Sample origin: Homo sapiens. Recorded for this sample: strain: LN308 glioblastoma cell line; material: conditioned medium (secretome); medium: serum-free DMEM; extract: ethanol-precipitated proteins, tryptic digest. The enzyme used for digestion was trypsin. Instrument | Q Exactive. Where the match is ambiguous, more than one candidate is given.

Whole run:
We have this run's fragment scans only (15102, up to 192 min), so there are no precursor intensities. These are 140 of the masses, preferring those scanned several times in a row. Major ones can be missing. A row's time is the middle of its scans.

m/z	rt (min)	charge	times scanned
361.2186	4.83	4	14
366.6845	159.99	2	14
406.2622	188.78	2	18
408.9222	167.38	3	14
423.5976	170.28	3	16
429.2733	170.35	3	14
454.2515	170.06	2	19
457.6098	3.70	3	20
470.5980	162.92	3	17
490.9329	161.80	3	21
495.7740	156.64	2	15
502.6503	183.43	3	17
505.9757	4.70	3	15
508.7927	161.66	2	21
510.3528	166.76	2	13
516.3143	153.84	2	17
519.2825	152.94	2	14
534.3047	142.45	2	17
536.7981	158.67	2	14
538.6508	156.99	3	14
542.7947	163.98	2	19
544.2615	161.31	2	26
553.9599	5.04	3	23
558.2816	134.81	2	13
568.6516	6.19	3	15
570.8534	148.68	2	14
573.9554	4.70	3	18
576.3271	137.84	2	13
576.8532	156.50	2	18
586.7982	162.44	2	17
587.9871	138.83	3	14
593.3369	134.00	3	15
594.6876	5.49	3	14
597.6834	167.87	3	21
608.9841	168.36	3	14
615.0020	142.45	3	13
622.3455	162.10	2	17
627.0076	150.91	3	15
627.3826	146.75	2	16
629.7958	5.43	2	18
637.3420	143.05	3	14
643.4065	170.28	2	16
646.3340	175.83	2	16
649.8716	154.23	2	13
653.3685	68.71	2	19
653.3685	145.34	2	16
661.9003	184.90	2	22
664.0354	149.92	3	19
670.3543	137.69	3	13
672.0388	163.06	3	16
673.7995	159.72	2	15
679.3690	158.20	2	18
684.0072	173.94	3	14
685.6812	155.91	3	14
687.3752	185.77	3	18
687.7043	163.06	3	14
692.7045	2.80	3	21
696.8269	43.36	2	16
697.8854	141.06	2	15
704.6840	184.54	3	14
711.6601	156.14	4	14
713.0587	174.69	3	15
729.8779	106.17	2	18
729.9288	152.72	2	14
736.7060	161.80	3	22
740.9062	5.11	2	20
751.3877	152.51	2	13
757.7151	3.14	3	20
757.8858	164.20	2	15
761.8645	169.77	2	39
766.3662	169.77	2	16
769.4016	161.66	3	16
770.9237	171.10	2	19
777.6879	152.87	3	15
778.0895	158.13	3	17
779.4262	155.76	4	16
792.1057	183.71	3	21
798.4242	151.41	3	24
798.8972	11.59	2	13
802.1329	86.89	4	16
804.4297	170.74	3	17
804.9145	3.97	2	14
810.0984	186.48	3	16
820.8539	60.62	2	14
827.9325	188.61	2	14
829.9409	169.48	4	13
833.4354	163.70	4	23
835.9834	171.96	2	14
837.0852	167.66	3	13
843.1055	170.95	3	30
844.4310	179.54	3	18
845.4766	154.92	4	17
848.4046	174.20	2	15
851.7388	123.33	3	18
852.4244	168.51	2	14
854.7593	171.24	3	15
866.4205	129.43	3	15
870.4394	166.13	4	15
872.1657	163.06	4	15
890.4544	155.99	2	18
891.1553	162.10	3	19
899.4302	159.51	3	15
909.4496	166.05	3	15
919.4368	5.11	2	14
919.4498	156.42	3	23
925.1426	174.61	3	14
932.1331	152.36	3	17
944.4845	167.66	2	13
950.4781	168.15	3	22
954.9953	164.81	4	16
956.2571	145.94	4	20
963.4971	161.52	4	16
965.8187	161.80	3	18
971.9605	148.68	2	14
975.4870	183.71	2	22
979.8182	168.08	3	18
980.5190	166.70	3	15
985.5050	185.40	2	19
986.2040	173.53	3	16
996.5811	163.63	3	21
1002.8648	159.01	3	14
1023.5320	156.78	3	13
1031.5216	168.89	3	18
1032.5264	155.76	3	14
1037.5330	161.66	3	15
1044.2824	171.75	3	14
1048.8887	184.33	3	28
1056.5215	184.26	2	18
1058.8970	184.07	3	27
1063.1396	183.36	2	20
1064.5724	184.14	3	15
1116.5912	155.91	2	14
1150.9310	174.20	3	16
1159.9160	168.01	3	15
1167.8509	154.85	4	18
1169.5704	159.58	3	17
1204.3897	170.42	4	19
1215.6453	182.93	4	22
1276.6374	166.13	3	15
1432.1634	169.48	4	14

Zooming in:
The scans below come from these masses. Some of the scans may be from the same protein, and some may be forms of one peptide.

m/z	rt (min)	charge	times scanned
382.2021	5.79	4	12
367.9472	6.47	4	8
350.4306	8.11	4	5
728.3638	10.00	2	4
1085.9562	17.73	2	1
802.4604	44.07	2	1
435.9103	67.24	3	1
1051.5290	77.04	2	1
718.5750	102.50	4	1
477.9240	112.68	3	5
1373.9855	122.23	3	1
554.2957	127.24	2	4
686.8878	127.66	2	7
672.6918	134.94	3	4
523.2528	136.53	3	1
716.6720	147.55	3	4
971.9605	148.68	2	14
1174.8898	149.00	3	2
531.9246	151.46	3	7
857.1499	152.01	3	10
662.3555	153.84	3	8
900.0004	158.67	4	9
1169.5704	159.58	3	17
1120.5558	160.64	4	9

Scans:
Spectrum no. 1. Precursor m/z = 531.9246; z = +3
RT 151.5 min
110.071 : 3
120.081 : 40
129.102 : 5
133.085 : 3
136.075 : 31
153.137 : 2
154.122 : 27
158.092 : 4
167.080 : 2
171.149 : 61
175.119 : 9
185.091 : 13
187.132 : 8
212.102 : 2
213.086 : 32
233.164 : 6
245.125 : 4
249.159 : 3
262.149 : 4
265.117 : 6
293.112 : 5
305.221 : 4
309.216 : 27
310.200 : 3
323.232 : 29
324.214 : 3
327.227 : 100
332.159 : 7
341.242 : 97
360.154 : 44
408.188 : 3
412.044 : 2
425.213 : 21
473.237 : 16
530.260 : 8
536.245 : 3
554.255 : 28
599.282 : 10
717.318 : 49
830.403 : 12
Labelled peaks:
y1+ +R	175.119
y2+ +S	262.149
y3+ +Y	425.213
y4+ +E	554.255
y5+ +Y	717.318
y6+ +L	830.403
b2+ +[+26.0157]-DA	213.086
b3+ +F	360.154
b4+ +L	473.237
b5+ +G	530.260
y1-NH3+	158.092
y2-NH3+	245.125
y3-NH3+	408.188
y4-H2O+	536.245
b6-H2O+	599.282
a2+	185.091
a3+	332.159
internal YE-CO	265.117
internal YE	293.112
imm F	120.081
imm Y	136.075
Peptide candidates: {"[+26.0157]-DAFLGSFLYEYSR": "highly likely"}
Protein: Albumin (ALB, P02769, Bos taurus), a common contaminant

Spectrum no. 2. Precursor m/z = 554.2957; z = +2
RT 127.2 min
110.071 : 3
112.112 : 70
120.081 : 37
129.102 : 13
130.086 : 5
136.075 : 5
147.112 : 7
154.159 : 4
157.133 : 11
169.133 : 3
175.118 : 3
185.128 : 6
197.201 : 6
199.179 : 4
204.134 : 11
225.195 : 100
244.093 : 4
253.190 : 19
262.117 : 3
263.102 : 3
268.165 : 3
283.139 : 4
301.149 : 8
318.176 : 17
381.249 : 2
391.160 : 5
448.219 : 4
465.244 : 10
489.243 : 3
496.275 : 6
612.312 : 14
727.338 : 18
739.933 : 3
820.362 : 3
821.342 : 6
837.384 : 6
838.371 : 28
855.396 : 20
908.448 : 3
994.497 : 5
Labelled peaks:
y1+ +K	147.112
y2+ +G	204.134
y3+ +N	318.176
y4+ +F	465.244
y5+ +F	612.312
y6+ +D	727.338
y7+ +Q	855.396
b2+ +[+26.0157]-LL	253.190
b3+ +Q	381.249
b4+ +D	496.275
y1-H2O+	129.102
y1-NH3+	130.086
y3-NH3+	301.149
y4-NH3+	448.219
y7-H2O+	837.384
y7-NH3+	838.371
a1+	112.112
a2+	225.195
internal QD	244.093
internal FN	262.117
internal DF	263.102
internal QDF	391.160
imm F	120.081
Peptide candidates: {"[+26.0157]-LLQDFFNGK": "about even"}
Protein: Heat shock cognate 71 kDa protein (HSPA8, P11142) (or a close relative), if the peptide is right

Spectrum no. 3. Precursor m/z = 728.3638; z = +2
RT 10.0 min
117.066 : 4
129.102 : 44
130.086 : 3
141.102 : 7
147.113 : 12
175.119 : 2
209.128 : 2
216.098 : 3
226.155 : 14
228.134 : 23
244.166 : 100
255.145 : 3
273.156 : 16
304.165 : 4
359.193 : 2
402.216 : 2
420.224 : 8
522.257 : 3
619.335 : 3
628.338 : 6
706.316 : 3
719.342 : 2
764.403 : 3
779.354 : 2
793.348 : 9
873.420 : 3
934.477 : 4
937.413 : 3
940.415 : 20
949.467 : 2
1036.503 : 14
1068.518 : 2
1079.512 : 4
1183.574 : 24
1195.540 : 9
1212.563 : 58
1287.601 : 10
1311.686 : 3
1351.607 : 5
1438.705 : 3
Labelled peaks:
y1+ +K	147.113
y2+ +P	244.166
y3+ +D	359.193
y4+ +Y	522.257
y8+	949.467
y9+ +S	1036.503
y10+ +F	1183.574
b2+ +[+57.0215]-SK	273.156
b3+ +F	420.224
b8+	934.477
b10+ +YD	1212.563
y1-H2O+	129.102
y1-NH3+	130.086
y2-H2O+	226.155
b2-H2O+	255.145
b3-H2O+	402.216
b10-NH3+	1195.540
a1+	117.066
Peptide candidates: {"[+57.0215]-SKFSNNAKYDPK": "more likely than not", "SK[+57.0215]FSNNAKYDPK": "less likely"}
Localization is not certain.
Protein: Autotaxin (ENPP2, Q13822), if the peptide is right

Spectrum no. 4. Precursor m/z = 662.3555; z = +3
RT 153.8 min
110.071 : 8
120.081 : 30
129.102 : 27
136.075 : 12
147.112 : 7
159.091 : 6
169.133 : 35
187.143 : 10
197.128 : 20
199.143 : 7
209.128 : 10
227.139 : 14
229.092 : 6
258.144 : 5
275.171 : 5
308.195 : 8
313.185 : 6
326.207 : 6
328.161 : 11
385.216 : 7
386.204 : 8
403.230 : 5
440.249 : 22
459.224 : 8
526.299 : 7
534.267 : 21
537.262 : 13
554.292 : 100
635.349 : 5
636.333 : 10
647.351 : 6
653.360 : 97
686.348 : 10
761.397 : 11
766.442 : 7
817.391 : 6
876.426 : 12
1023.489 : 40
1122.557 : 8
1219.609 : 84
Labelled peaks:
y1+ +K	147.112
y2+ +Q	275.171
y3+ +Q	403.230
y4+ +M	534.267
y5+ +L	647.351
y6+ +N	761.397
y7+ +D	876.426
y8+ +F	1023.489
y9+ +V	1122.557
y10+ +P	1219.609
b2+ +[+26.0157]-IS	227.139
b3+ +V	326.207
b4+ +N	440.249
b5+ +N	554.292
b6+ +V	653.360
b7+ +L	766.442
y1-H2O+	129.102
y2-NH3+	258.144
y3-H2O+	385.216
y3-NH3+	386.204
b2-H2O+	209.128
b3-H2O+	308.195
b5-NH3+	537.262
b6-H2O+	635.349
b6-NH3+	636.333
a2+	199.143
a5+	526.299
internal PV-CO	169.133
internal PV	197.128
internal NN	229.092
internal VNN	328.161
internal PVFD	459.224
internal PVFDNL	686.348
imm F	120.081
Peptide candidates: {"[+26.0157]-ISVNNVLPVFDNLMQQK": "highly likely"}
Protein: Cathepsin D (CTSD, P07339)

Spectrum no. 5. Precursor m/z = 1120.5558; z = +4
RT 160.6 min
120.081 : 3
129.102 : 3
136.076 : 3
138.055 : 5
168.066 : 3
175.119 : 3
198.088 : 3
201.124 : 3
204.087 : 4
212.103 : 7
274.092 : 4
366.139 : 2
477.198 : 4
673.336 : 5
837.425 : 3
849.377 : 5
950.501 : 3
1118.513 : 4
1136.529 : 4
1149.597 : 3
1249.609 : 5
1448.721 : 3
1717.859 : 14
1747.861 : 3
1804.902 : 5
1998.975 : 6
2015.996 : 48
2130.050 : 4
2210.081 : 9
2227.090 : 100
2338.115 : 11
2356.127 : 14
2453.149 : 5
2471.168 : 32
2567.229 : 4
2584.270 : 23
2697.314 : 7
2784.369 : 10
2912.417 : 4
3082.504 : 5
Labelled peaks: no ion series assigned
Peptide candidates: no peptide assigned

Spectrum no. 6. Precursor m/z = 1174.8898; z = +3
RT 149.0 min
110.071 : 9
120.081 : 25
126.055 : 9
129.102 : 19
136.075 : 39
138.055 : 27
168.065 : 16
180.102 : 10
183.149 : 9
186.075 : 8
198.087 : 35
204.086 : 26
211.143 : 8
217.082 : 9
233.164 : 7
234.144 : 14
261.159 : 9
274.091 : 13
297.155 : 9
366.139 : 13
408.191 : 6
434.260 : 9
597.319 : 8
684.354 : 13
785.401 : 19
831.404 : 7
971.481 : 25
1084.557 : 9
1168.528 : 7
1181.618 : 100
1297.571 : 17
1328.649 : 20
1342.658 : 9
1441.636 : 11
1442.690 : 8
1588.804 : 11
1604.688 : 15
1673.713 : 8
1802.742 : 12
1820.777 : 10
Labelled peaks:
y2+ +SK	234.144
y4+ +TV	434.260
y5+ +Y	597.319
y6+ +S	684.354
y7+ +T	785.401
y8+ +W	971.481
y9+ +L	1084.557
y10+ +P	1181.618
y11+ +M[+15.9949]	1328.649
y13+ +FL	1588.804
b9+	1168.528
b10+ +E	1297.571
b12+ +SG	1441.636
b13+ +Y	1604.688
y1-H2O+	129.102
b14-H2O+	1673.713
b15-H2O+	1802.742
internal PL-CO	183.149
internal PL	211.143
internal TD	217.082
internal IF-CO	233.164
internal IF	261.159
internal FLM[+15.9949]	408.191
imm H	110.071
imm F	120.081
imm Y	136.075
Peptide candidates: {"YDILYHTDFESGYSEIFLM[+15.9949]PLWTSYTVSK via the M+1 peak": "almost certain"}
Protein: Autotaxin (ENPP2, Q13822)

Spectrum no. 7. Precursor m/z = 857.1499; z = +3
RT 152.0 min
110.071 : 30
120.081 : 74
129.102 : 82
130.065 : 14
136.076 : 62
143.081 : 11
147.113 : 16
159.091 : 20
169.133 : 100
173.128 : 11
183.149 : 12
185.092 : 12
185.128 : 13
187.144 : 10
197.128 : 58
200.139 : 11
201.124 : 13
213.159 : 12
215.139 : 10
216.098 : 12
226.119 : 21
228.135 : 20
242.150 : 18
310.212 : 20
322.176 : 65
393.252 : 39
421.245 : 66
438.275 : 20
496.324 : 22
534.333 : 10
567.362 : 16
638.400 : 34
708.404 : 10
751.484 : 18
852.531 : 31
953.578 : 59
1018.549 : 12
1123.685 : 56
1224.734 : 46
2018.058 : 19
Labelled peaks:
y1+ +K	147.113
y4+ +HLV	496.324
y5+ +A	567.362
y6+ +A	638.400
y7+ +I	751.484
y8+ +T	852.531
y9+ +T	953.578
y11+ +GL	1123.685
y12+ +T	1224.734
b3+ +[-17.0265]-QIP	322.176
b4+ +V	421.245
b5+ +L	534.333
y1-H2O+	129.102
a2+	197.128
a4+	393.252
internal AA	143.081
internal SL-CO	173.128
internal PS	185.092
internal IA	185.128
internal LT-CO	187.144
internal SL	201.124
internal VL	213.159
internal LT	215.139
internal TN	216.098
internal LQ	242.150
internal IPV	310.212
internal PVLQ	438.275
imm H	110.071
Peptide candidates: {"[-17.0265]-QIPVLQTNNGPSLTGLTTIAAHLVK": "almost certain"}
Protein: Eukaryotic translation elongation factor 1 epsilon-1 (EEF1E1, O43324)

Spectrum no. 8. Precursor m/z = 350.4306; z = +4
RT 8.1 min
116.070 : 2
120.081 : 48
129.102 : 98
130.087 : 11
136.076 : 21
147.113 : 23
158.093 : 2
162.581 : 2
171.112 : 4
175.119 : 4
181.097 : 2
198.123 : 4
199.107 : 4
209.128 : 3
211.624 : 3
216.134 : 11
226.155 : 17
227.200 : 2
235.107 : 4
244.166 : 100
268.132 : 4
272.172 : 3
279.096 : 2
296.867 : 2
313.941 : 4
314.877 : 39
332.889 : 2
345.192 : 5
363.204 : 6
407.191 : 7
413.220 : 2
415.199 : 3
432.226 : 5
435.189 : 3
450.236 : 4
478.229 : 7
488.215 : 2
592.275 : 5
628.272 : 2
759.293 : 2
Labelled peaks:
y1+ +K	147.113
y2+ +P	244.166
b2+ +SK	216.134
b3+ +F	363.204
b4+ +S	450.236
y1-H2O+	129.102
y1-NH3+	130.087
y2-H2O+	226.155
b2-H2O+	198.123
b2-NH3+	199.107
b3-H2O+	345.192
b4-H2O+	432.226
internal FS	235.107
internal YD	279.096
internal KYD	407.191
internal AKYD	478.229
imm F	120.081
imm Y	136.076
Peptide candidates: {"SKFSNNAKYDPK": "highly likely"}
Protein: Autotaxin (ENPP2, Q13822)

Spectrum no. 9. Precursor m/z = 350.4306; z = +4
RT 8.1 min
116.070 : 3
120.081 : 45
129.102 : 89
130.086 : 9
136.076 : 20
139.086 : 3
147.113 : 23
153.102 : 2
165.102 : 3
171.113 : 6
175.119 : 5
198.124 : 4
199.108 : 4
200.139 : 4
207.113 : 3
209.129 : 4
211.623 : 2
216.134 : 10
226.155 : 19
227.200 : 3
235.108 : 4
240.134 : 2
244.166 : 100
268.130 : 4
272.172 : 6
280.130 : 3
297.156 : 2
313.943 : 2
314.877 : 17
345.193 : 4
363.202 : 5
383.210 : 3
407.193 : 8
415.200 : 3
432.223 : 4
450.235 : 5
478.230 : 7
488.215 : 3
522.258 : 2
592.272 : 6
Same precursor as scan 8 and at about the same time. The peaks in common include scan 8's b2+, b3+, b4+, y1+ and y2+.
Labelled peaks:
y1+ +K	147.113
y2+ +P	244.166
y4+ +YD	522.258
b2+ +SK	216.134
b3+ +F	363.202
b4+ +S	450.235
y1-H2O+	129.102
y1-NH3+	130.086
y2-H2O+	226.155
b2-H2O+	198.124
b2-NH3+	199.108
b3-H2O+	345.193
b4-H2O+	432.223
internal AK	200.139
internal FS-CO	207.113
internal FS	235.108
internal KYD	407.193
internal AKYD	478.230
imm F	120.081
imm Y	136.076
Peptide candidates: {"SKFSNNAKYDPK": "almost certain"}
Protein: Autotaxin (ENPP2, Q13822)

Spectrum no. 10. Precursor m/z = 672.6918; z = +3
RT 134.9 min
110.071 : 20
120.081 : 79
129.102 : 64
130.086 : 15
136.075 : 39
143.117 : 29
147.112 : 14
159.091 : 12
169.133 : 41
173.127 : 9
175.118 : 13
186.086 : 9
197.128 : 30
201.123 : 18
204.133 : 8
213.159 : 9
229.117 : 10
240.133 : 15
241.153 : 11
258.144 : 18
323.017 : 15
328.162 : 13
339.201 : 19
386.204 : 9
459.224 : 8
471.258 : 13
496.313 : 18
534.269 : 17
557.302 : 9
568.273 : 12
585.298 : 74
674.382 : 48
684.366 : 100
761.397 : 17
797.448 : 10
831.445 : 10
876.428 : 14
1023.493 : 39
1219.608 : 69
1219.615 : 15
Relative to scan 4, the neutral mass is about 31.01 Da heavier. Shared peaks include that scan's y1+, y4+, y6+, y7+, y8+ and y10+. Shifted by that mass: scan 4's b2+ to 258.144, b4+ to 471.258, b5+ to 585.298, b6+ to 684.366, b7+ to 797.448.
Labelled peaks:
y1+ +K	147.112
y4+ +MQQ	534.269
y6+ +NL	761.397
y7+ +D	876.428
y8+ +F	1023.493
y10+ +PV	1219.615
b2+ +[+57.0215]-IS	258.144
b4+ +VN	471.258
b5+ +N	585.298
b6+ +V	684.366
b7+ +L	797.448
y1-H2O+	129.102
y1-NH3+	130.086
y3-NH3+	386.204
b2-H2O+	240.133
b3-H2O+	339.201
b5-NH3+	568.273
a1+	143.117
a5+	557.302
internal PV-CO	169.133
internal PV	197.128
internal VL	213.159
internal VNN	328.162
internal PVFD	459.224
imm F	120.081
Peptide candidates: {"[+57.0215]-ISVNNVLPVFDNLMQQK": "more likely than not"}
Protein: Cathepsin D (CTSD, P07339), if the peptide is right

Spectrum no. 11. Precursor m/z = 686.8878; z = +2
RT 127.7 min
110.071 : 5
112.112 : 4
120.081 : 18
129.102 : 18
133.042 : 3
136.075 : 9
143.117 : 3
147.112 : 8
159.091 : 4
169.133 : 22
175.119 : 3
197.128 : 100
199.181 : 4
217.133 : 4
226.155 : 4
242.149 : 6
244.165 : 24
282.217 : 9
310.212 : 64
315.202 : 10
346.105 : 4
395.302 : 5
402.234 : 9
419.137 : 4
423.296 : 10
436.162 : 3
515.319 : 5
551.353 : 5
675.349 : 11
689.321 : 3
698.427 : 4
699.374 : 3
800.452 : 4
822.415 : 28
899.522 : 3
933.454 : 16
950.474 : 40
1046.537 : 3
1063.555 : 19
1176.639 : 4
Labelled peaks:
y1+ +K	147.112
y2+ +P	244.165
y3+ +A	315.202
y4+ +S	402.234
y5+ +L	515.319
y6+ +C[+57.0215]	675.349
y7+ +F	822.415
y8+ +Q	950.474
y9+ +I	1063.555
y10+ +L	1176.639
b2+ +[+26.0157]-IG	197.128
b3+ +L	310.212
b4+ +I	423.296
b5+ +Q	551.353
b6+ +F	698.427
y1-H2O+	129.102
y2-H2O+	226.155
y8-NH3+	933.454
y9-NH3+	1046.537
a1+	112.112
a2+	169.133
a3+	282.217
a4+	395.302
internal IQ	242.149
internal QFC[+57.0215]	436.162
imm F	120.081
imm C(cam)	133.042
Peptide candidates: {"[+26.0157]-IGLIQFC[+57.0215]LSAPK": "highly likely"}
Protein: T-complex protein 1 subunit delta (CCT4, P50991)

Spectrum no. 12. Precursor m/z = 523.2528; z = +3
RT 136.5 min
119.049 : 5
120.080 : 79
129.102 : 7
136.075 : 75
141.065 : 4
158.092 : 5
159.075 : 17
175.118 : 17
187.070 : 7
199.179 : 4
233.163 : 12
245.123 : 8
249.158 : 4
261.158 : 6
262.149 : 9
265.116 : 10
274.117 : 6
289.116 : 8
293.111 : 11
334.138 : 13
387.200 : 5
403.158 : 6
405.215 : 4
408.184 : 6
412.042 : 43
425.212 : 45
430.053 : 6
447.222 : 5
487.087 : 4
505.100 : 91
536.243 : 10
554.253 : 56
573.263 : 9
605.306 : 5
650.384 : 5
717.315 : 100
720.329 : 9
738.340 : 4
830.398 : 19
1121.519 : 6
Against scan 1, this peptide measures about 26.02 Da lighter. Recurring here: that scan's y1+, y2+, y3+, y4+, y5+ and y6+. Moved by the same mass: that scan's b2+ to 187.070, b3+ to 334.138, b4+ to 447.222.
Labelled peaks:
y1+ +R	175.118
y2+ +S	262.149
y3+ +Y	425.212
y4+ +E	554.253
y5+ +Y	717.315
y6+ +L	830.398
y9+ +GSF	1121.519
b2+ +DA	187.070
b3+ +F	334.138
b4+ +L	447.222
b7+ +GSF	738.340
y1-NH3+	158.092
y2-NH3+	245.123
y3-NH3+	408.184
y4-H2O+	536.243
b6-H2O+	573.263
b7-H2O+	720.329
a2+	159.075
internal FL-CO	233.163
internal FL	261.158
internal YE-CO	265.116
internal YE	293.111
imm F	120.080
imm Y	136.075
Peptide candidates: {"DAFLGSFLYEYSR": "almost certain"}
Protein: Albumin (ALB, P02769, Bos taurus), a common contaminant

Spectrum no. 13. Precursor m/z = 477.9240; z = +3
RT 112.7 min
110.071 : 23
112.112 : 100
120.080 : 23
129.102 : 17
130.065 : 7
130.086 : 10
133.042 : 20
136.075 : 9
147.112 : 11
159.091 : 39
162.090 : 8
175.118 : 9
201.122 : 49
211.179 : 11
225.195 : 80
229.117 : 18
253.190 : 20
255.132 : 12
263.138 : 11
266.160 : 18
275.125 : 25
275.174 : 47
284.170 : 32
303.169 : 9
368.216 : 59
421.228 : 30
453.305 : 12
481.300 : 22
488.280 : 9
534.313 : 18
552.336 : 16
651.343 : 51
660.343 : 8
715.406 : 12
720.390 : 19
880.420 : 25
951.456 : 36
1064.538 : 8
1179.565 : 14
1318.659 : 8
Labelled peaks:
y1+ +K	147.112
y2+ +H	284.170
y3+ +H	421.228
y4+ +I	534.313
y5+ +W	720.390
y6+ +C[+57.0215]	880.420
y7+ +A	951.456
y8+ +I	1064.538
y9+ +D	1179.565
b2+ +[+26.0157]-LL	253.190
b3+ +D	368.216
b4+ +I	481.300
b5+ +A	552.336
y1-H2O+	129.102
y1-NH3+	130.086
y2-H2O+	266.160
a1+	112.112
a2+	225.195
a4+	453.305
internal LD-CO	201.122
internal LD	229.117
internal HH	275.125
imm H	110.071
imm C(cam)	133.042
imm W	159.091
Peptide candidates: {"[+26.0157]-LLDIAC[+57.0215]WIHHK": "highly likely"}
Protein: Cathepsin D (CTSD, P07339)

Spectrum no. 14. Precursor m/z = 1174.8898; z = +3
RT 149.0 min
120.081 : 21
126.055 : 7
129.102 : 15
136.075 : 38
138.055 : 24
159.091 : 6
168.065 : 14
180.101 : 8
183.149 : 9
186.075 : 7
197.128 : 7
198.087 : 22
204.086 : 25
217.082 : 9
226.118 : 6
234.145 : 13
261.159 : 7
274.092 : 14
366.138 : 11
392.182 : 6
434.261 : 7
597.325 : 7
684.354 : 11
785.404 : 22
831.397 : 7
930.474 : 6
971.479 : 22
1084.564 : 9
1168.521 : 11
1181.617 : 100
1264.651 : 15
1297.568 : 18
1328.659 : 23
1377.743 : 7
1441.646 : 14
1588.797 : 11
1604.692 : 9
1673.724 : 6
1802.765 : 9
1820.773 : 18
Labelled peaks:
y2+ +SK	234.145
y4+ +TV	434.261
y5+ +Y	597.325
y6+ +S	684.354
y7+ +T	785.404
y8+ +W	971.479
y9+ +L	1084.564
y10+ +P	1181.617
y11+ +M[+15.9949]	1328.659
y13+ +FL	1588.797
b3+ +YDI	392.182
b9+	1168.521
b10+ +E	1297.568
b12+ +SG	1441.646
b13+ +Y	1604.692
b15+ +SE	1820.773
y1-H2O+	129.102
y11-CH4SO+	1264.651
y12-CH4SO+	1377.743
b14-H2O+	1673.724
b15-H2O+	1802.765
internal TD	217.082
internal IF	261.159
imm F	120.081
imm Y	136.075
imm W	159.091
Peptide candidates: {"YDILYHTDFESGYSEIFLM[+15.9949]PLWTSYTVSK via the M+1 peak": "almost certain"}
Protein: Autotaxin (ENPP2, Q13822)

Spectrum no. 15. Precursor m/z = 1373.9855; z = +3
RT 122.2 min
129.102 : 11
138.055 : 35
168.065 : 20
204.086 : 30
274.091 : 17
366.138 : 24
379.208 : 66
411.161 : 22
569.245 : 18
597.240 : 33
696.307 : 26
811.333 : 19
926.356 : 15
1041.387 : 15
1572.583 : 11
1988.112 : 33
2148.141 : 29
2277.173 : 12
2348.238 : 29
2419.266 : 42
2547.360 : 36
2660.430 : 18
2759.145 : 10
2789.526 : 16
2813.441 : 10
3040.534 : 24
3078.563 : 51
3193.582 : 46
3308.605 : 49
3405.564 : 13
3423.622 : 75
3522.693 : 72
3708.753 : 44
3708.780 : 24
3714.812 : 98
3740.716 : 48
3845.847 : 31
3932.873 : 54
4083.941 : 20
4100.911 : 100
Labelled peaks:
y3+ +GFR	379.208
y18+	1988.112
y19+ +C[+57.0215]	2148.141
y20+ +E	2277.173
y21+ +A	2348.238
y22+ +A	2419.266
y23+ +K	2547.360
y24+ +I	2660.430
y27+ +C[+57.0215]EE	3078.563
y28+ +D	3193.582
y29+ +D	3308.605
y30+ +D	3423.622
y31+ +V	3522.693
y32+ +W	3708.780
y33+ +H	3845.847
y34+ +S	3932.873
b4+	411.161
b5+ +W	597.240
b6+ +V	696.307
b7+ +D	811.333
b8+ +D	926.356
b9+ +D	1041.387
b13+	1572.583
b24+	2759.145
b33+	3740.716
a5+	569.245
Peptide candidates: {"GESHWVDDDC[+57.0215]EEIKAAEC[+57.0215]PAGFVRPPLIIFSVDGFR via the M+1 peak": "almost certain"}
Protein: Autotaxin (ENPP2, Q13822)

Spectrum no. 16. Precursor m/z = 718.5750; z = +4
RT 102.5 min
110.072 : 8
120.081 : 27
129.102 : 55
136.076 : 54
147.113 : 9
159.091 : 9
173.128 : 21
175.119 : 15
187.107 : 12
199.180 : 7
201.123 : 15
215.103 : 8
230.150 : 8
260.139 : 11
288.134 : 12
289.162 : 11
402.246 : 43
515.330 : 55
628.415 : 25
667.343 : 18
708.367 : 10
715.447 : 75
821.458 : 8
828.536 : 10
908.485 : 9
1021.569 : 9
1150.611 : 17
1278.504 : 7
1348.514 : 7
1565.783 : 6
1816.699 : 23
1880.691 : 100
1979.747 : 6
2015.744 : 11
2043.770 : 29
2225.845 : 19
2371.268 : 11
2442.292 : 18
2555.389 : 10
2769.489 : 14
Labelled peaks:
y1+ +R	175.119
y2+ +N	289.162
y3+ +L	402.246
y4+ +I	515.330
y5+ +L	628.415
y6+ +S	715.447
y7+ +L	828.536
b15+	1880.691
b16+ +Y	2043.770
b15-CH4SO+	1816.699
b16-CH4SO+	1979.747
b18-H2O+	2225.845
internal LS-CO	173.128
internal LS	201.123
internal TK	230.150
imm Y	136.076
Peptide candidates: {"C[+39.9949]C[+57.0215]TKPESERM[+15.9949]PC[+57.0215]TEDYLSLILNR": "less likely", "C[+39.9949]C[+57.0215]TKP[+15.9949]ESERMPC[+57.0215]TEDYLSLILNR": "less likely"}
Localization is not certain.
Protein: Albumin (ALB, P02769, Bos taurus), a common contaminant, if the peptide is right

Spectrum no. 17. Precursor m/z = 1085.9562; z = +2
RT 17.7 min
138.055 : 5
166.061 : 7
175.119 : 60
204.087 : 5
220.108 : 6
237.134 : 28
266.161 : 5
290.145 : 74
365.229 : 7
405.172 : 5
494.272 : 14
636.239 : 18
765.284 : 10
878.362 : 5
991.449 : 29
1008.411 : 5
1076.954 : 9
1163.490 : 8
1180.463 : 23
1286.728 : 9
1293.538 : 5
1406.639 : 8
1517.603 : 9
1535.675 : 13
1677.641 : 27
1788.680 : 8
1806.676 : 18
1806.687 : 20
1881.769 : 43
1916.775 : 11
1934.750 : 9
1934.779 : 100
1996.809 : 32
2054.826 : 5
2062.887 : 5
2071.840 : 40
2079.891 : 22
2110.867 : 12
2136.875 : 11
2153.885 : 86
Labelled peaks:
y1+ +R	175.119
y2+ +D	290.145
y3+ +D	405.172
y5+ +C[+57.0215]A	636.239
y6+ +E	765.284
y7+ +L	878.362
y8+ +L	991.449
y10+ +GD	1163.490
y12+ +C[+57.0215]H[+57.0215]	1517.603
y13+ +C[+57.0215]	1677.641
y14+ +E	1806.687
y15+ +K	1934.779
y16+ +H	2071.840
b2+ +VH	237.134
b3+ +K	365.229
b4+ +E	494.272
b7+ +C[+57.0215]C[+57.0215]H[+57.0215]	1008.411
b9+ +GD	1180.463
b10+ +L	1293.538
b11+ +L	1406.639
b12+ +E	1535.675
b15+ +C[+57.0215]AD	1881.769
b16+ +D	1996.809
y14-H2O+	1788.680
y15-H2O+	1916.775
y16-NH3+	2054.826
parent-H2O++	1076.954
internal HK	266.161
Peptide candidates: {"VHKEC[+57.0215]C[+57.0215]H[+57.0215]GDLLEC[+57.0215]ADDR": "more likely than not"}
Protein: Albumin (ALB, P02769, Bos taurus), a common contaminant, if the peptide is right

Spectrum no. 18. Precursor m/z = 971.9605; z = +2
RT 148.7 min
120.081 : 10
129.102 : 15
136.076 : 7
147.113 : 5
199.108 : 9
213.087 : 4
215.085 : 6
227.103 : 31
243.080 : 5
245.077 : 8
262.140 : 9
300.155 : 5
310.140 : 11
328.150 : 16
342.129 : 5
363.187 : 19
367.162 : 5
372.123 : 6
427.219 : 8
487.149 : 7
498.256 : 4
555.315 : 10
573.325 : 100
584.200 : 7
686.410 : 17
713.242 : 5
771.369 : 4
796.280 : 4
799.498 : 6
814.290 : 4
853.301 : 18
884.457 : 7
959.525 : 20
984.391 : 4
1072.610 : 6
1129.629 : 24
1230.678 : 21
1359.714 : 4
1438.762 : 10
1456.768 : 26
Labelled peaks:
y1+ +K	147.113
y2+ +D	262.140
y3+ +T	363.187
y5+ +PL	573.325
y6+ +L	686.410
y7+ +L	799.498
y8+ +C[+57.0215]	959.525
y9+ +L	1072.610
y10+ +G	1129.629
y11+ +T	1230.678
y12+ +E	1359.714
y13+ +P	1456.768
b2+ +C[+39.9949]V	243.080
b3+ +E	372.123
b4+ +D	487.149
b5+ +P	584.200
b6+ +E	713.242
b7+ +T	814.290
b9+ +GL	984.391
y1-H2O+	129.102
y5-H2O+	555.315
y13-H2O+	1438.762
b7-H2O+	796.280
b8-H2O+	853.301
a2+	215.085
internal PE-CO	199.108
internal DP	213.087
internal PE	227.103
internal ED	245.077
internal PET-H2O	310.140
internal PET	328.150
internal EDP	342.129
internal PLTD	427.219
internal PETGL	498.256
Peptide candidates: {"C[+39.9949]VEDPETGLC[+57.0215]LLPLTDK": "more likely than not"}
Protein: Plectin (PLEC, Q15149), if the peptide is right

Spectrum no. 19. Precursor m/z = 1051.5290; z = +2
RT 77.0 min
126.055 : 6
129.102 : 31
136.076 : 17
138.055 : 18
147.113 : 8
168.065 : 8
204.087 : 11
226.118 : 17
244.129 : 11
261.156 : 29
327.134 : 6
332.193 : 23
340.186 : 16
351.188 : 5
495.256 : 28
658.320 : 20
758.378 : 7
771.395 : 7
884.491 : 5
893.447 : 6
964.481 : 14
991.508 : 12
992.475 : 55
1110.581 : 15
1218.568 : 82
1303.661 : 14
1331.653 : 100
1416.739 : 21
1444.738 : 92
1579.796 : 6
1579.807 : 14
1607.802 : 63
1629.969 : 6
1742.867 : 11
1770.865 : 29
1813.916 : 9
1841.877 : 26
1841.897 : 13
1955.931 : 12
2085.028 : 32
Labelled peaks:
y1+ +K	147.113
y2+ +N	261.156
y3+ +A	332.193
y4+ +Y	495.256
y5+ +Y	658.320
y7+ +LL	884.491
y9+ +PE	1110.581
b2+ +[+57.0215]-RH	351.188
b5+ +PYF	758.378
b7+ +YA	992.475
b9+ +PE	1218.568
b10+ +L	1331.653
b11+ +L	1444.738
b12+ +Y	1607.802
b13+ +Y	1770.865
b14+ +A	1841.897
b15+ +N	1955.931
y1-H2O+	129.102
y2-NH3+	244.129
a7+	964.481
a10+	1303.661
a11+	1416.739
a12+	1579.807
a13+	1742.867
a14+	1813.916
internal YY	327.134
internal PEL	340.186
imm Y	136.076
Peptide candidates: {"[+57.0215]-RHPYFYAPELLYYANK": "about even", "RH[+57.0215]PYFYAPELLYYANK": "less likely"}
Localization is not certain.
Protein: Albumin (ALB, P02769, Bos taurus), a common contaminant, if the peptide is right

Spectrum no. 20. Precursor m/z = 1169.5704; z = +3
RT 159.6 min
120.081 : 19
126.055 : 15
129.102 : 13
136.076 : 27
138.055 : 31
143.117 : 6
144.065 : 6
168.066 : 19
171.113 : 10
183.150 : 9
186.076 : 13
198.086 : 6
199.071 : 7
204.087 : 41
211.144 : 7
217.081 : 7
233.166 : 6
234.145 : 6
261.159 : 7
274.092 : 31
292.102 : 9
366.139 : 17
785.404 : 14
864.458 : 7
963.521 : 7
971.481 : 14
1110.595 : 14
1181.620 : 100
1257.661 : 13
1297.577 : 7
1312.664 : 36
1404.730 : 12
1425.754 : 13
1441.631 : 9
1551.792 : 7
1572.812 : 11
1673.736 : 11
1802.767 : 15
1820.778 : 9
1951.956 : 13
Labelled peaks:
y2+ +SK	234.145
y7+	785.404
y8+ +W	971.481
y10+ +PL	1181.620
y11+ +M	1312.664
y12+ +L	1425.754
y13+ +F	1572.812
b10+	1297.577
b12+ +SG	1441.631
b15+ +YSE	1820.778
y1-H2O+	129.102
b14-H2O+	1673.736
b15-H2O+	1802.767
internal PL-CO	183.150
internal TD-H2O	199.071
internal PL	211.144
internal TD	217.081
internal IF-CO	233.166
internal IF	261.159
imm F	120.081
imm Y	136.076
Peptide candidates: {"YDILYHTDFESGYSEIFLMPLWTSYTVSK via the M+1 peak": "highly likely"}
Protein: Autotaxin (ENPP2, Q13822)

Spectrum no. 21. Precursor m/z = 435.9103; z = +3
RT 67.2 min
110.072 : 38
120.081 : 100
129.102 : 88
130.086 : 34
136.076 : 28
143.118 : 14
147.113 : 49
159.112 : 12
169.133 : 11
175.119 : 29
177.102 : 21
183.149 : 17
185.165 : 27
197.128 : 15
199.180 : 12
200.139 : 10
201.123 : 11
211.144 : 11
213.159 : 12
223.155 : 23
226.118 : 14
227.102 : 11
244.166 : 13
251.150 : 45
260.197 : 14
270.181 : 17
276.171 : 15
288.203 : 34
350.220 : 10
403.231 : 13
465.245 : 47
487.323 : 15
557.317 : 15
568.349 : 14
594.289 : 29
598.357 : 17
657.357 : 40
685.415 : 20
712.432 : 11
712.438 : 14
Labelled peaks:
y1+ +K	147.113
y2+ +I	260.197
y4+ +NL	487.323
y4++	244.166
y6+ +PQ	712.438
b2+ +HL	251.150
b3+ +V	350.220
b4+ +D	465.245
b5+ +E	594.289
y1-H2O+	129.102
y1-NH3+	130.086
y5-NH3+	598.357
a2+	223.155
imm H	110.072
Peptide candidates: {"HLVDEPQNLIK": "almost certain"}
Protein: Albumin (ALB, P02769, Bos taurus), a common contaminant

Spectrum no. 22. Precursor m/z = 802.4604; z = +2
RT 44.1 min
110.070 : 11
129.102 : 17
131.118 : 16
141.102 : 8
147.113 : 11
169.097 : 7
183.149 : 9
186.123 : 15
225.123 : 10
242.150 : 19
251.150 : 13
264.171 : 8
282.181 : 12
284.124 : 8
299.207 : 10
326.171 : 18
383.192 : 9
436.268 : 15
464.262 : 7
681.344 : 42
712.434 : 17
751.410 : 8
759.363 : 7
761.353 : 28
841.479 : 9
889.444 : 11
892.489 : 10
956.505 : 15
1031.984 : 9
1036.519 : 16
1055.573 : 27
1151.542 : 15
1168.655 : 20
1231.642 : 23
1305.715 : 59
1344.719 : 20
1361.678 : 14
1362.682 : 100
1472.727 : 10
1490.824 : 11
Against scan 21, the neutral mass is about 298.20 Da heavier. The peaks in common include scan 21's y1+ and y6+. Shifted by that mass: scan 21's b5+ to 892.489 (b7+ here).
Labelled peaks:
y1+ +K	147.113
y6+	712.434
y7+ +E	841.479
y8+ +D	956.505
y9+ +V	1055.573
y10+ +L	1168.655
y11+ +H	1305.715
b2+ +[+57.0215]-LK	299.207
b3+ +H	436.268
b7+	892.489
b10+ +PQN	1231.642
b11+ +L	1344.719
y1-H2O+	129.102
b2-NH3+	282.181
imm H	110.070
Peptide candidates: {"[+57.0215]-LKHLVDEPQNLIK": "more likely than not", "LK[+57.0215]HLVDEPQNLIK": "less likely"}
Localization is not certain.
Protein: Albumin (ALB, P02769, Bos taurus), a common contaminant

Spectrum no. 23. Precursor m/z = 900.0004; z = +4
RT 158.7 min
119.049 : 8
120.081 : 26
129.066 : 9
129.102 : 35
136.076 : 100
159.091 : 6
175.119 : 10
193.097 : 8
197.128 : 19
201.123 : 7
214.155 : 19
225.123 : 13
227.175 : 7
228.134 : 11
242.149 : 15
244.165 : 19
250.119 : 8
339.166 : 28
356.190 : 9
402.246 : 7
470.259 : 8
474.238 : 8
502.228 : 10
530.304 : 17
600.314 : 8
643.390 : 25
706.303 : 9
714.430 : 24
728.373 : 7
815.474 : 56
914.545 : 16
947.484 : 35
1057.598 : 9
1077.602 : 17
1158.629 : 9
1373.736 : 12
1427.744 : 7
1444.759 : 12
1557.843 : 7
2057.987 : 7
Labelled peaks:
y2+ +PK	244.165
y9+	1057.598
y10+ +T	1158.629
y12+ +NT	1373.736
y13+ +A	1444.759
y14+ +L	1557.843
b2+ +QL	242.149
b3+ +N	356.190
y1-H2O+	129.102
y13-NH3+	1427.744
b2-NH3+	225.123
b3-NH3+	339.166
b4-NH3+	502.228
b5-H2O+	600.314
b6-H2O+	728.373
a2+	214.155
internal II	227.175
internal LN	228.134
internal VQLE	470.259
imm Y	136.076
Peptide candidates: {"QLNYVQLEIDIKNEIIILANTTNTELKDLPK": "highly likely"}
Protein: Twinfilin-1 (TWF1, Q12792)

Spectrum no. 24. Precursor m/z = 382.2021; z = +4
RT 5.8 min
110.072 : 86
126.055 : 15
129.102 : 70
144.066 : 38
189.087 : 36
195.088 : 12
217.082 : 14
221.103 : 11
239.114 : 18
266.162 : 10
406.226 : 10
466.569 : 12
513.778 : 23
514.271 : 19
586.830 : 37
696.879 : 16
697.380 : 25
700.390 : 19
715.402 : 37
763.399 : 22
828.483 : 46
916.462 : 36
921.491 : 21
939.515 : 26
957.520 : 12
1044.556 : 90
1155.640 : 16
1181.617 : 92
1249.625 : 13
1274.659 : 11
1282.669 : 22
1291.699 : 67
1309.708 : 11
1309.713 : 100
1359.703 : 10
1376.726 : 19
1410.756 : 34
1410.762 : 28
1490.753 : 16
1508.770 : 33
Labelled peaks:
y5+	715.402
y6+ +I	828.483
y7+ +E	957.520
y8+ +S	1044.556
y9++ +K	586.830
y10+ +H	1309.713
y11+ +T	1410.762
b2+ +DT	217.082
y1-H2O+	129.102
y7-H2O+	939.515
y8-H2O++	513.778
y8-NH3++	514.271
y10-H2O+	1291.699
y11-H2O++	696.879
a2+	189.087
parent++	763.399
internal TH-H2O	221.103
internal TH	239.114
internal HK	266.162
imm H	110.072
y11-H2O++ M+1	697.380
Peptide candidates: {"DTHKSEIAH[+57.0215]RFK": "more likely than not"}
Protein: Albumin (ALB, P02769, Bos taurus), a common contaminant, if the peptide is right

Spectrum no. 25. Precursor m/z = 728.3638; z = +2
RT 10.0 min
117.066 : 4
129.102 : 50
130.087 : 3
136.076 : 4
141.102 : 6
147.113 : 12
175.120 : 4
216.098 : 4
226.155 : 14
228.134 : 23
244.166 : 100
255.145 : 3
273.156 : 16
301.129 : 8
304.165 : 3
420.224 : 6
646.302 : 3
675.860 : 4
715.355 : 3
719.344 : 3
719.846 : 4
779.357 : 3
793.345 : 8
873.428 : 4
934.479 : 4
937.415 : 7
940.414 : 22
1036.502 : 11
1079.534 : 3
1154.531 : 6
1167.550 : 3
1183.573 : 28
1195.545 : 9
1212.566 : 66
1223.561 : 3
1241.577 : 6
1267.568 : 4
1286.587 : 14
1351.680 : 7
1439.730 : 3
Labelled peaks:
y1+ +K	147.113
y2+ +P	244.166
y9+	1036.502
y10+ +F	1183.573
b2+ +[+57.0215]-SK	273.156
b3+ +F	420.224
b8+	934.479
b10+ +YD	1212.566
y1-H2O+	129.102
y1-NH3+	130.087
y2-H2O+	226.155
b2-H2O+	255.145
b9-H2O+	1079.534
b10-NH3+	1195.545
b11-H2O++	646.302
a1+	117.066
parent-NH3++	719.846
imm Y	136.076
Peptide candidates: {"[+57.0215]-SKFSNNAKYDPK": "less likely"}
Protein: Autotaxin (ENPP2, Q13822), if the peptide is right

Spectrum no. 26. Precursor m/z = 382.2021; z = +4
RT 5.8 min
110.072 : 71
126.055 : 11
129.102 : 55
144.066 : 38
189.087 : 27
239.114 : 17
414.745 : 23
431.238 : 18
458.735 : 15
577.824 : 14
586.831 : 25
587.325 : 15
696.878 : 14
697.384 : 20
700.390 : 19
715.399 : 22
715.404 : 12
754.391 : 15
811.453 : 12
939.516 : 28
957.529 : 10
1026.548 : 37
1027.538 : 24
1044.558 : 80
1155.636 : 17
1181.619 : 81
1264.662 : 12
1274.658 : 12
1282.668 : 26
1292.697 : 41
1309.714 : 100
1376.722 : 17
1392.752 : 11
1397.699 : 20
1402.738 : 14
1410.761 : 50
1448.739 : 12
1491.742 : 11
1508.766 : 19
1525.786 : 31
Labelled peaks:
y5+	715.399
y6++ +I	414.745
y7+ +E	957.529
y8+ +S	1044.558
y9++ +K	586.831
y10+ +H	1309.714
y11+ +T	1410.761
y1-H2O+	129.102
y6-NH3+	811.453
y7-H2O+	939.516
y8-H2O+	1026.548
y8-NH3+	1027.538
y9-NH3+	1155.636
y9-H2O++	577.824
y10-NH3+	1292.697
y11-H2O+	1392.752
y11-H2O++	696.878
a2+	189.087
parent+	1525.786
internal TH	239.114
imm H	110.072
y11-H2O++ M+1	697.384
Peptide candidates: {"DTHKSEIAH[+57.0215]RFK": "more likely than not"}
Protein: Albumin (ALB, P02769, Bos taurus), a common contaminant, if the peptide is right

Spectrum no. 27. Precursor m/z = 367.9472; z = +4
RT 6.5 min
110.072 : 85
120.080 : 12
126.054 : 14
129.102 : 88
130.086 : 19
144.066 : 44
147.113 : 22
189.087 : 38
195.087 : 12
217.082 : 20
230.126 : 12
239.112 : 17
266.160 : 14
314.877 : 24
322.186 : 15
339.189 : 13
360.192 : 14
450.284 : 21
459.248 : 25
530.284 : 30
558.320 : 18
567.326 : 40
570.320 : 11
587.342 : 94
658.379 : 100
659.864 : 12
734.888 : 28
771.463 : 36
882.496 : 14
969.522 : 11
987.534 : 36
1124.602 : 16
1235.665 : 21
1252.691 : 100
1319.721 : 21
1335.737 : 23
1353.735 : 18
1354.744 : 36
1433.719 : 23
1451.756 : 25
Labelled peaks:
y1+ +K	147.113
y3+ +RF	450.284
y4+ +H	587.342
y5+ +A	658.379
y6+ +I	771.463
y8+ +SE	987.534
y9++ +K	558.320
y10+ +H	1252.691
y11+ +T	1353.735
y11++++	339.189
b2+ +DT	217.082
y1-H2O+	129.102
y1-NH3+	130.086
y4-NH3+	570.320
y7-H2O+	882.496
y8-H2O+	969.522
y10-NH3+	1235.665
y11-H2O+	1335.737
a2+	189.087
parent++	734.888
internal TH	239.112
internal HK	266.160
internal IAH	322.186
imm H	110.072
imm F	120.080
Peptide candidates: {"DTHKSEIAHRFK": "almost certain"}
Protein: Albumin (ALB, P02769, Bos taurus), a common contaminant

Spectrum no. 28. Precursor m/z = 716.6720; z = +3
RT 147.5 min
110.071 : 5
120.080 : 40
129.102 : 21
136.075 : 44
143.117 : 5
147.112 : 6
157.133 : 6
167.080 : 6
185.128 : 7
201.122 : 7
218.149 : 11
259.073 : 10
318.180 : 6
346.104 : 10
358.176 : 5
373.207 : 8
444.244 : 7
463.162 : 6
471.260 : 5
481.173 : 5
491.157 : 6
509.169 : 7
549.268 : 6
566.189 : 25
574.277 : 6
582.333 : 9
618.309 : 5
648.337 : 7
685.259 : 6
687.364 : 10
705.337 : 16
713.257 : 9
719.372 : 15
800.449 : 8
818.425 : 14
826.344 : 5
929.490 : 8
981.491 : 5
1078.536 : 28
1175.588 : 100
Labelled peaks:
y1+ +K	147.112
y2+ +A	218.149
y4+ +PE	444.244
y6+ +SS	618.309
y7+ +S	705.337
y8+ +L	818.425
y9+ +Y	981.491
y10+ +P	1078.536
y11+ +P	1175.588
b2+ +[-17.0265]-QM[+15.9949]	259.073
b3+ +S	346.104
b4+ +Y	509.169
b5+ +G	566.189
b6+ +F	713.257
b7+ +L	826.344
y1-H2O+	129.102
y2-NH3+	201.122
b4-H2O+	491.157
a4+	481.173
a6+	685.259
internal GFL	318.180
internal PPY	358.176
internal PPYL	471.260
imm F	120.080
imm Y	136.075
Peptide candidates: {"[-17.0265]-QM[+15.9949]SYGFLFPPYLSSSPEAK": "almost certain"}
Protein: Autotaxin (ENPP2, Q13822)

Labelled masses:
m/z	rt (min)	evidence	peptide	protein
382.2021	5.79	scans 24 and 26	DTHKSEIAH[+57.0215]RFK (uncertain)	ALB of Bos taurus, a contaminant, if the peptide is right
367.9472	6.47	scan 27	DTHKSEIAHRFK	ALB of Bos taurus, a contaminant
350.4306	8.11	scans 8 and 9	SKFSNNAKYDPK	ENPP2
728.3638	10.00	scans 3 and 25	[+57.0215]-SKFSNNAKYDPK (uncertain)	ENPP2, if the peptide is right
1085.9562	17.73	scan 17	VHKEC[+57.0215]C[+57.0215]H[+57.0215]GDLLEC[+57.0215]ADDR (uncertain)	ALB of Bos taurus, a contaminant, if the peptide is right
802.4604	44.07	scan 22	[+57.0215]-LKHLVDEPQNLIK (site uncertain)	ALB of Bos taurus, a contaminant
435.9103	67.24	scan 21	HLVDEPQNLIK	ALB of Bos taurus, a contaminant
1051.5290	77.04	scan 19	[+57.0215]-RHPYFYAPELLYYANK (uncertain)	ALB of Bos taurus, a contaminant, if the peptide is right
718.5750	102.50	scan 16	C[+39.9949]C[+57.0215]TKPESERM[+15.9949]PC[+57.0215]TEDYLSLILNR (only a guess)	ALB of Bos taurus, a contaminant, if the peptide is right
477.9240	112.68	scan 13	[+26.0157]-LLDIAC[+57.0215]WIHHK	CTSD
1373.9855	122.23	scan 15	GESHWVDDDC[+57.0215]EEIKAAEC[+57.0215]PAGFVRPPLIIFSVDGFR via the M+1 peak	ENPP2
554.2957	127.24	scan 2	[+26.0157]-LLQDFFNGK (uncertain)	HSPA8 (or a close relative), if the peptide is right
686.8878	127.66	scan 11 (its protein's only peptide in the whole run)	[+26.0157]-IGLIQFC[+57.0215]LSAPK	CCT4 (rests on one peptide)
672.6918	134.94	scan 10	[+57.0215]-ISVNNVLPVFDNLMQQK (uncertain)	CTSD, if the peptide is right
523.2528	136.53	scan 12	DAFLGSFLYEYSR	ALB of Bos taurus, a contaminant
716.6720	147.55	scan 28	[-17.0265]-QM[+15.9949]SYGFLFPPYLSSSPEAK	ENPP2
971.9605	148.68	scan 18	C[+39.9949]VEDPETGLC[+57.0215]LLPLTDK (uncertain)	PLEC, if the peptide is right
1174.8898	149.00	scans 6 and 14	YDILYHTDFESGYSEIFLM[+15.9949]PLWTSYTVSK via the M+1 peak	ENPP2
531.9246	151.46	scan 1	[+26.0157]-DAFLGSFLYEYSR	ALB of Bos taurus, a contaminant
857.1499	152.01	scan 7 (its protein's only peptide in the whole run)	[-17.0265]-QIPVLQTNNGPSLTGLTTIAAHLVK	EEF1E1 (rests on one peptide)
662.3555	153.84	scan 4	[+26.0157]-ISVNNVLPVFDNLMQQK	CTSD
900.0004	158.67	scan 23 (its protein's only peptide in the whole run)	QLNYVQLEIDIKNEIIILANTTNTELKDLPK	TWF1 (rests on one peptide)
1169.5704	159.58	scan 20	YDILYHTDFESGYSEIFLMPLWTSYTVSK via the M+1 peak	ENPP2
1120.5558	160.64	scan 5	unknown	-

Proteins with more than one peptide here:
- Scans 1, 12, 21, 22 and 27: 4 peptides of Albumin (ALB, P02769, Bos taurus), a common contaminant. These scans cover residues 25-36, 347-359 and 400-412 of its 607 residues. Scans 16, 17, 19, 24 and 26 may belong here too.
- Scans 4 and 13: 2 peptides of Cathepsin D (CTSD, P07339). These scans cover residues 112-122 and 206-222 of its 412 residues. Scan 10 may belong here too.
- Scans 6, 8, 9, 14, 15, 20 and 28: 4 peptides of Autotaxin (ENPP2, Q13822). These scans cover residues 140-175, 395-406, 610-638 and 675-693 of its 863 residues. Scans 3 and 25 may belong here too.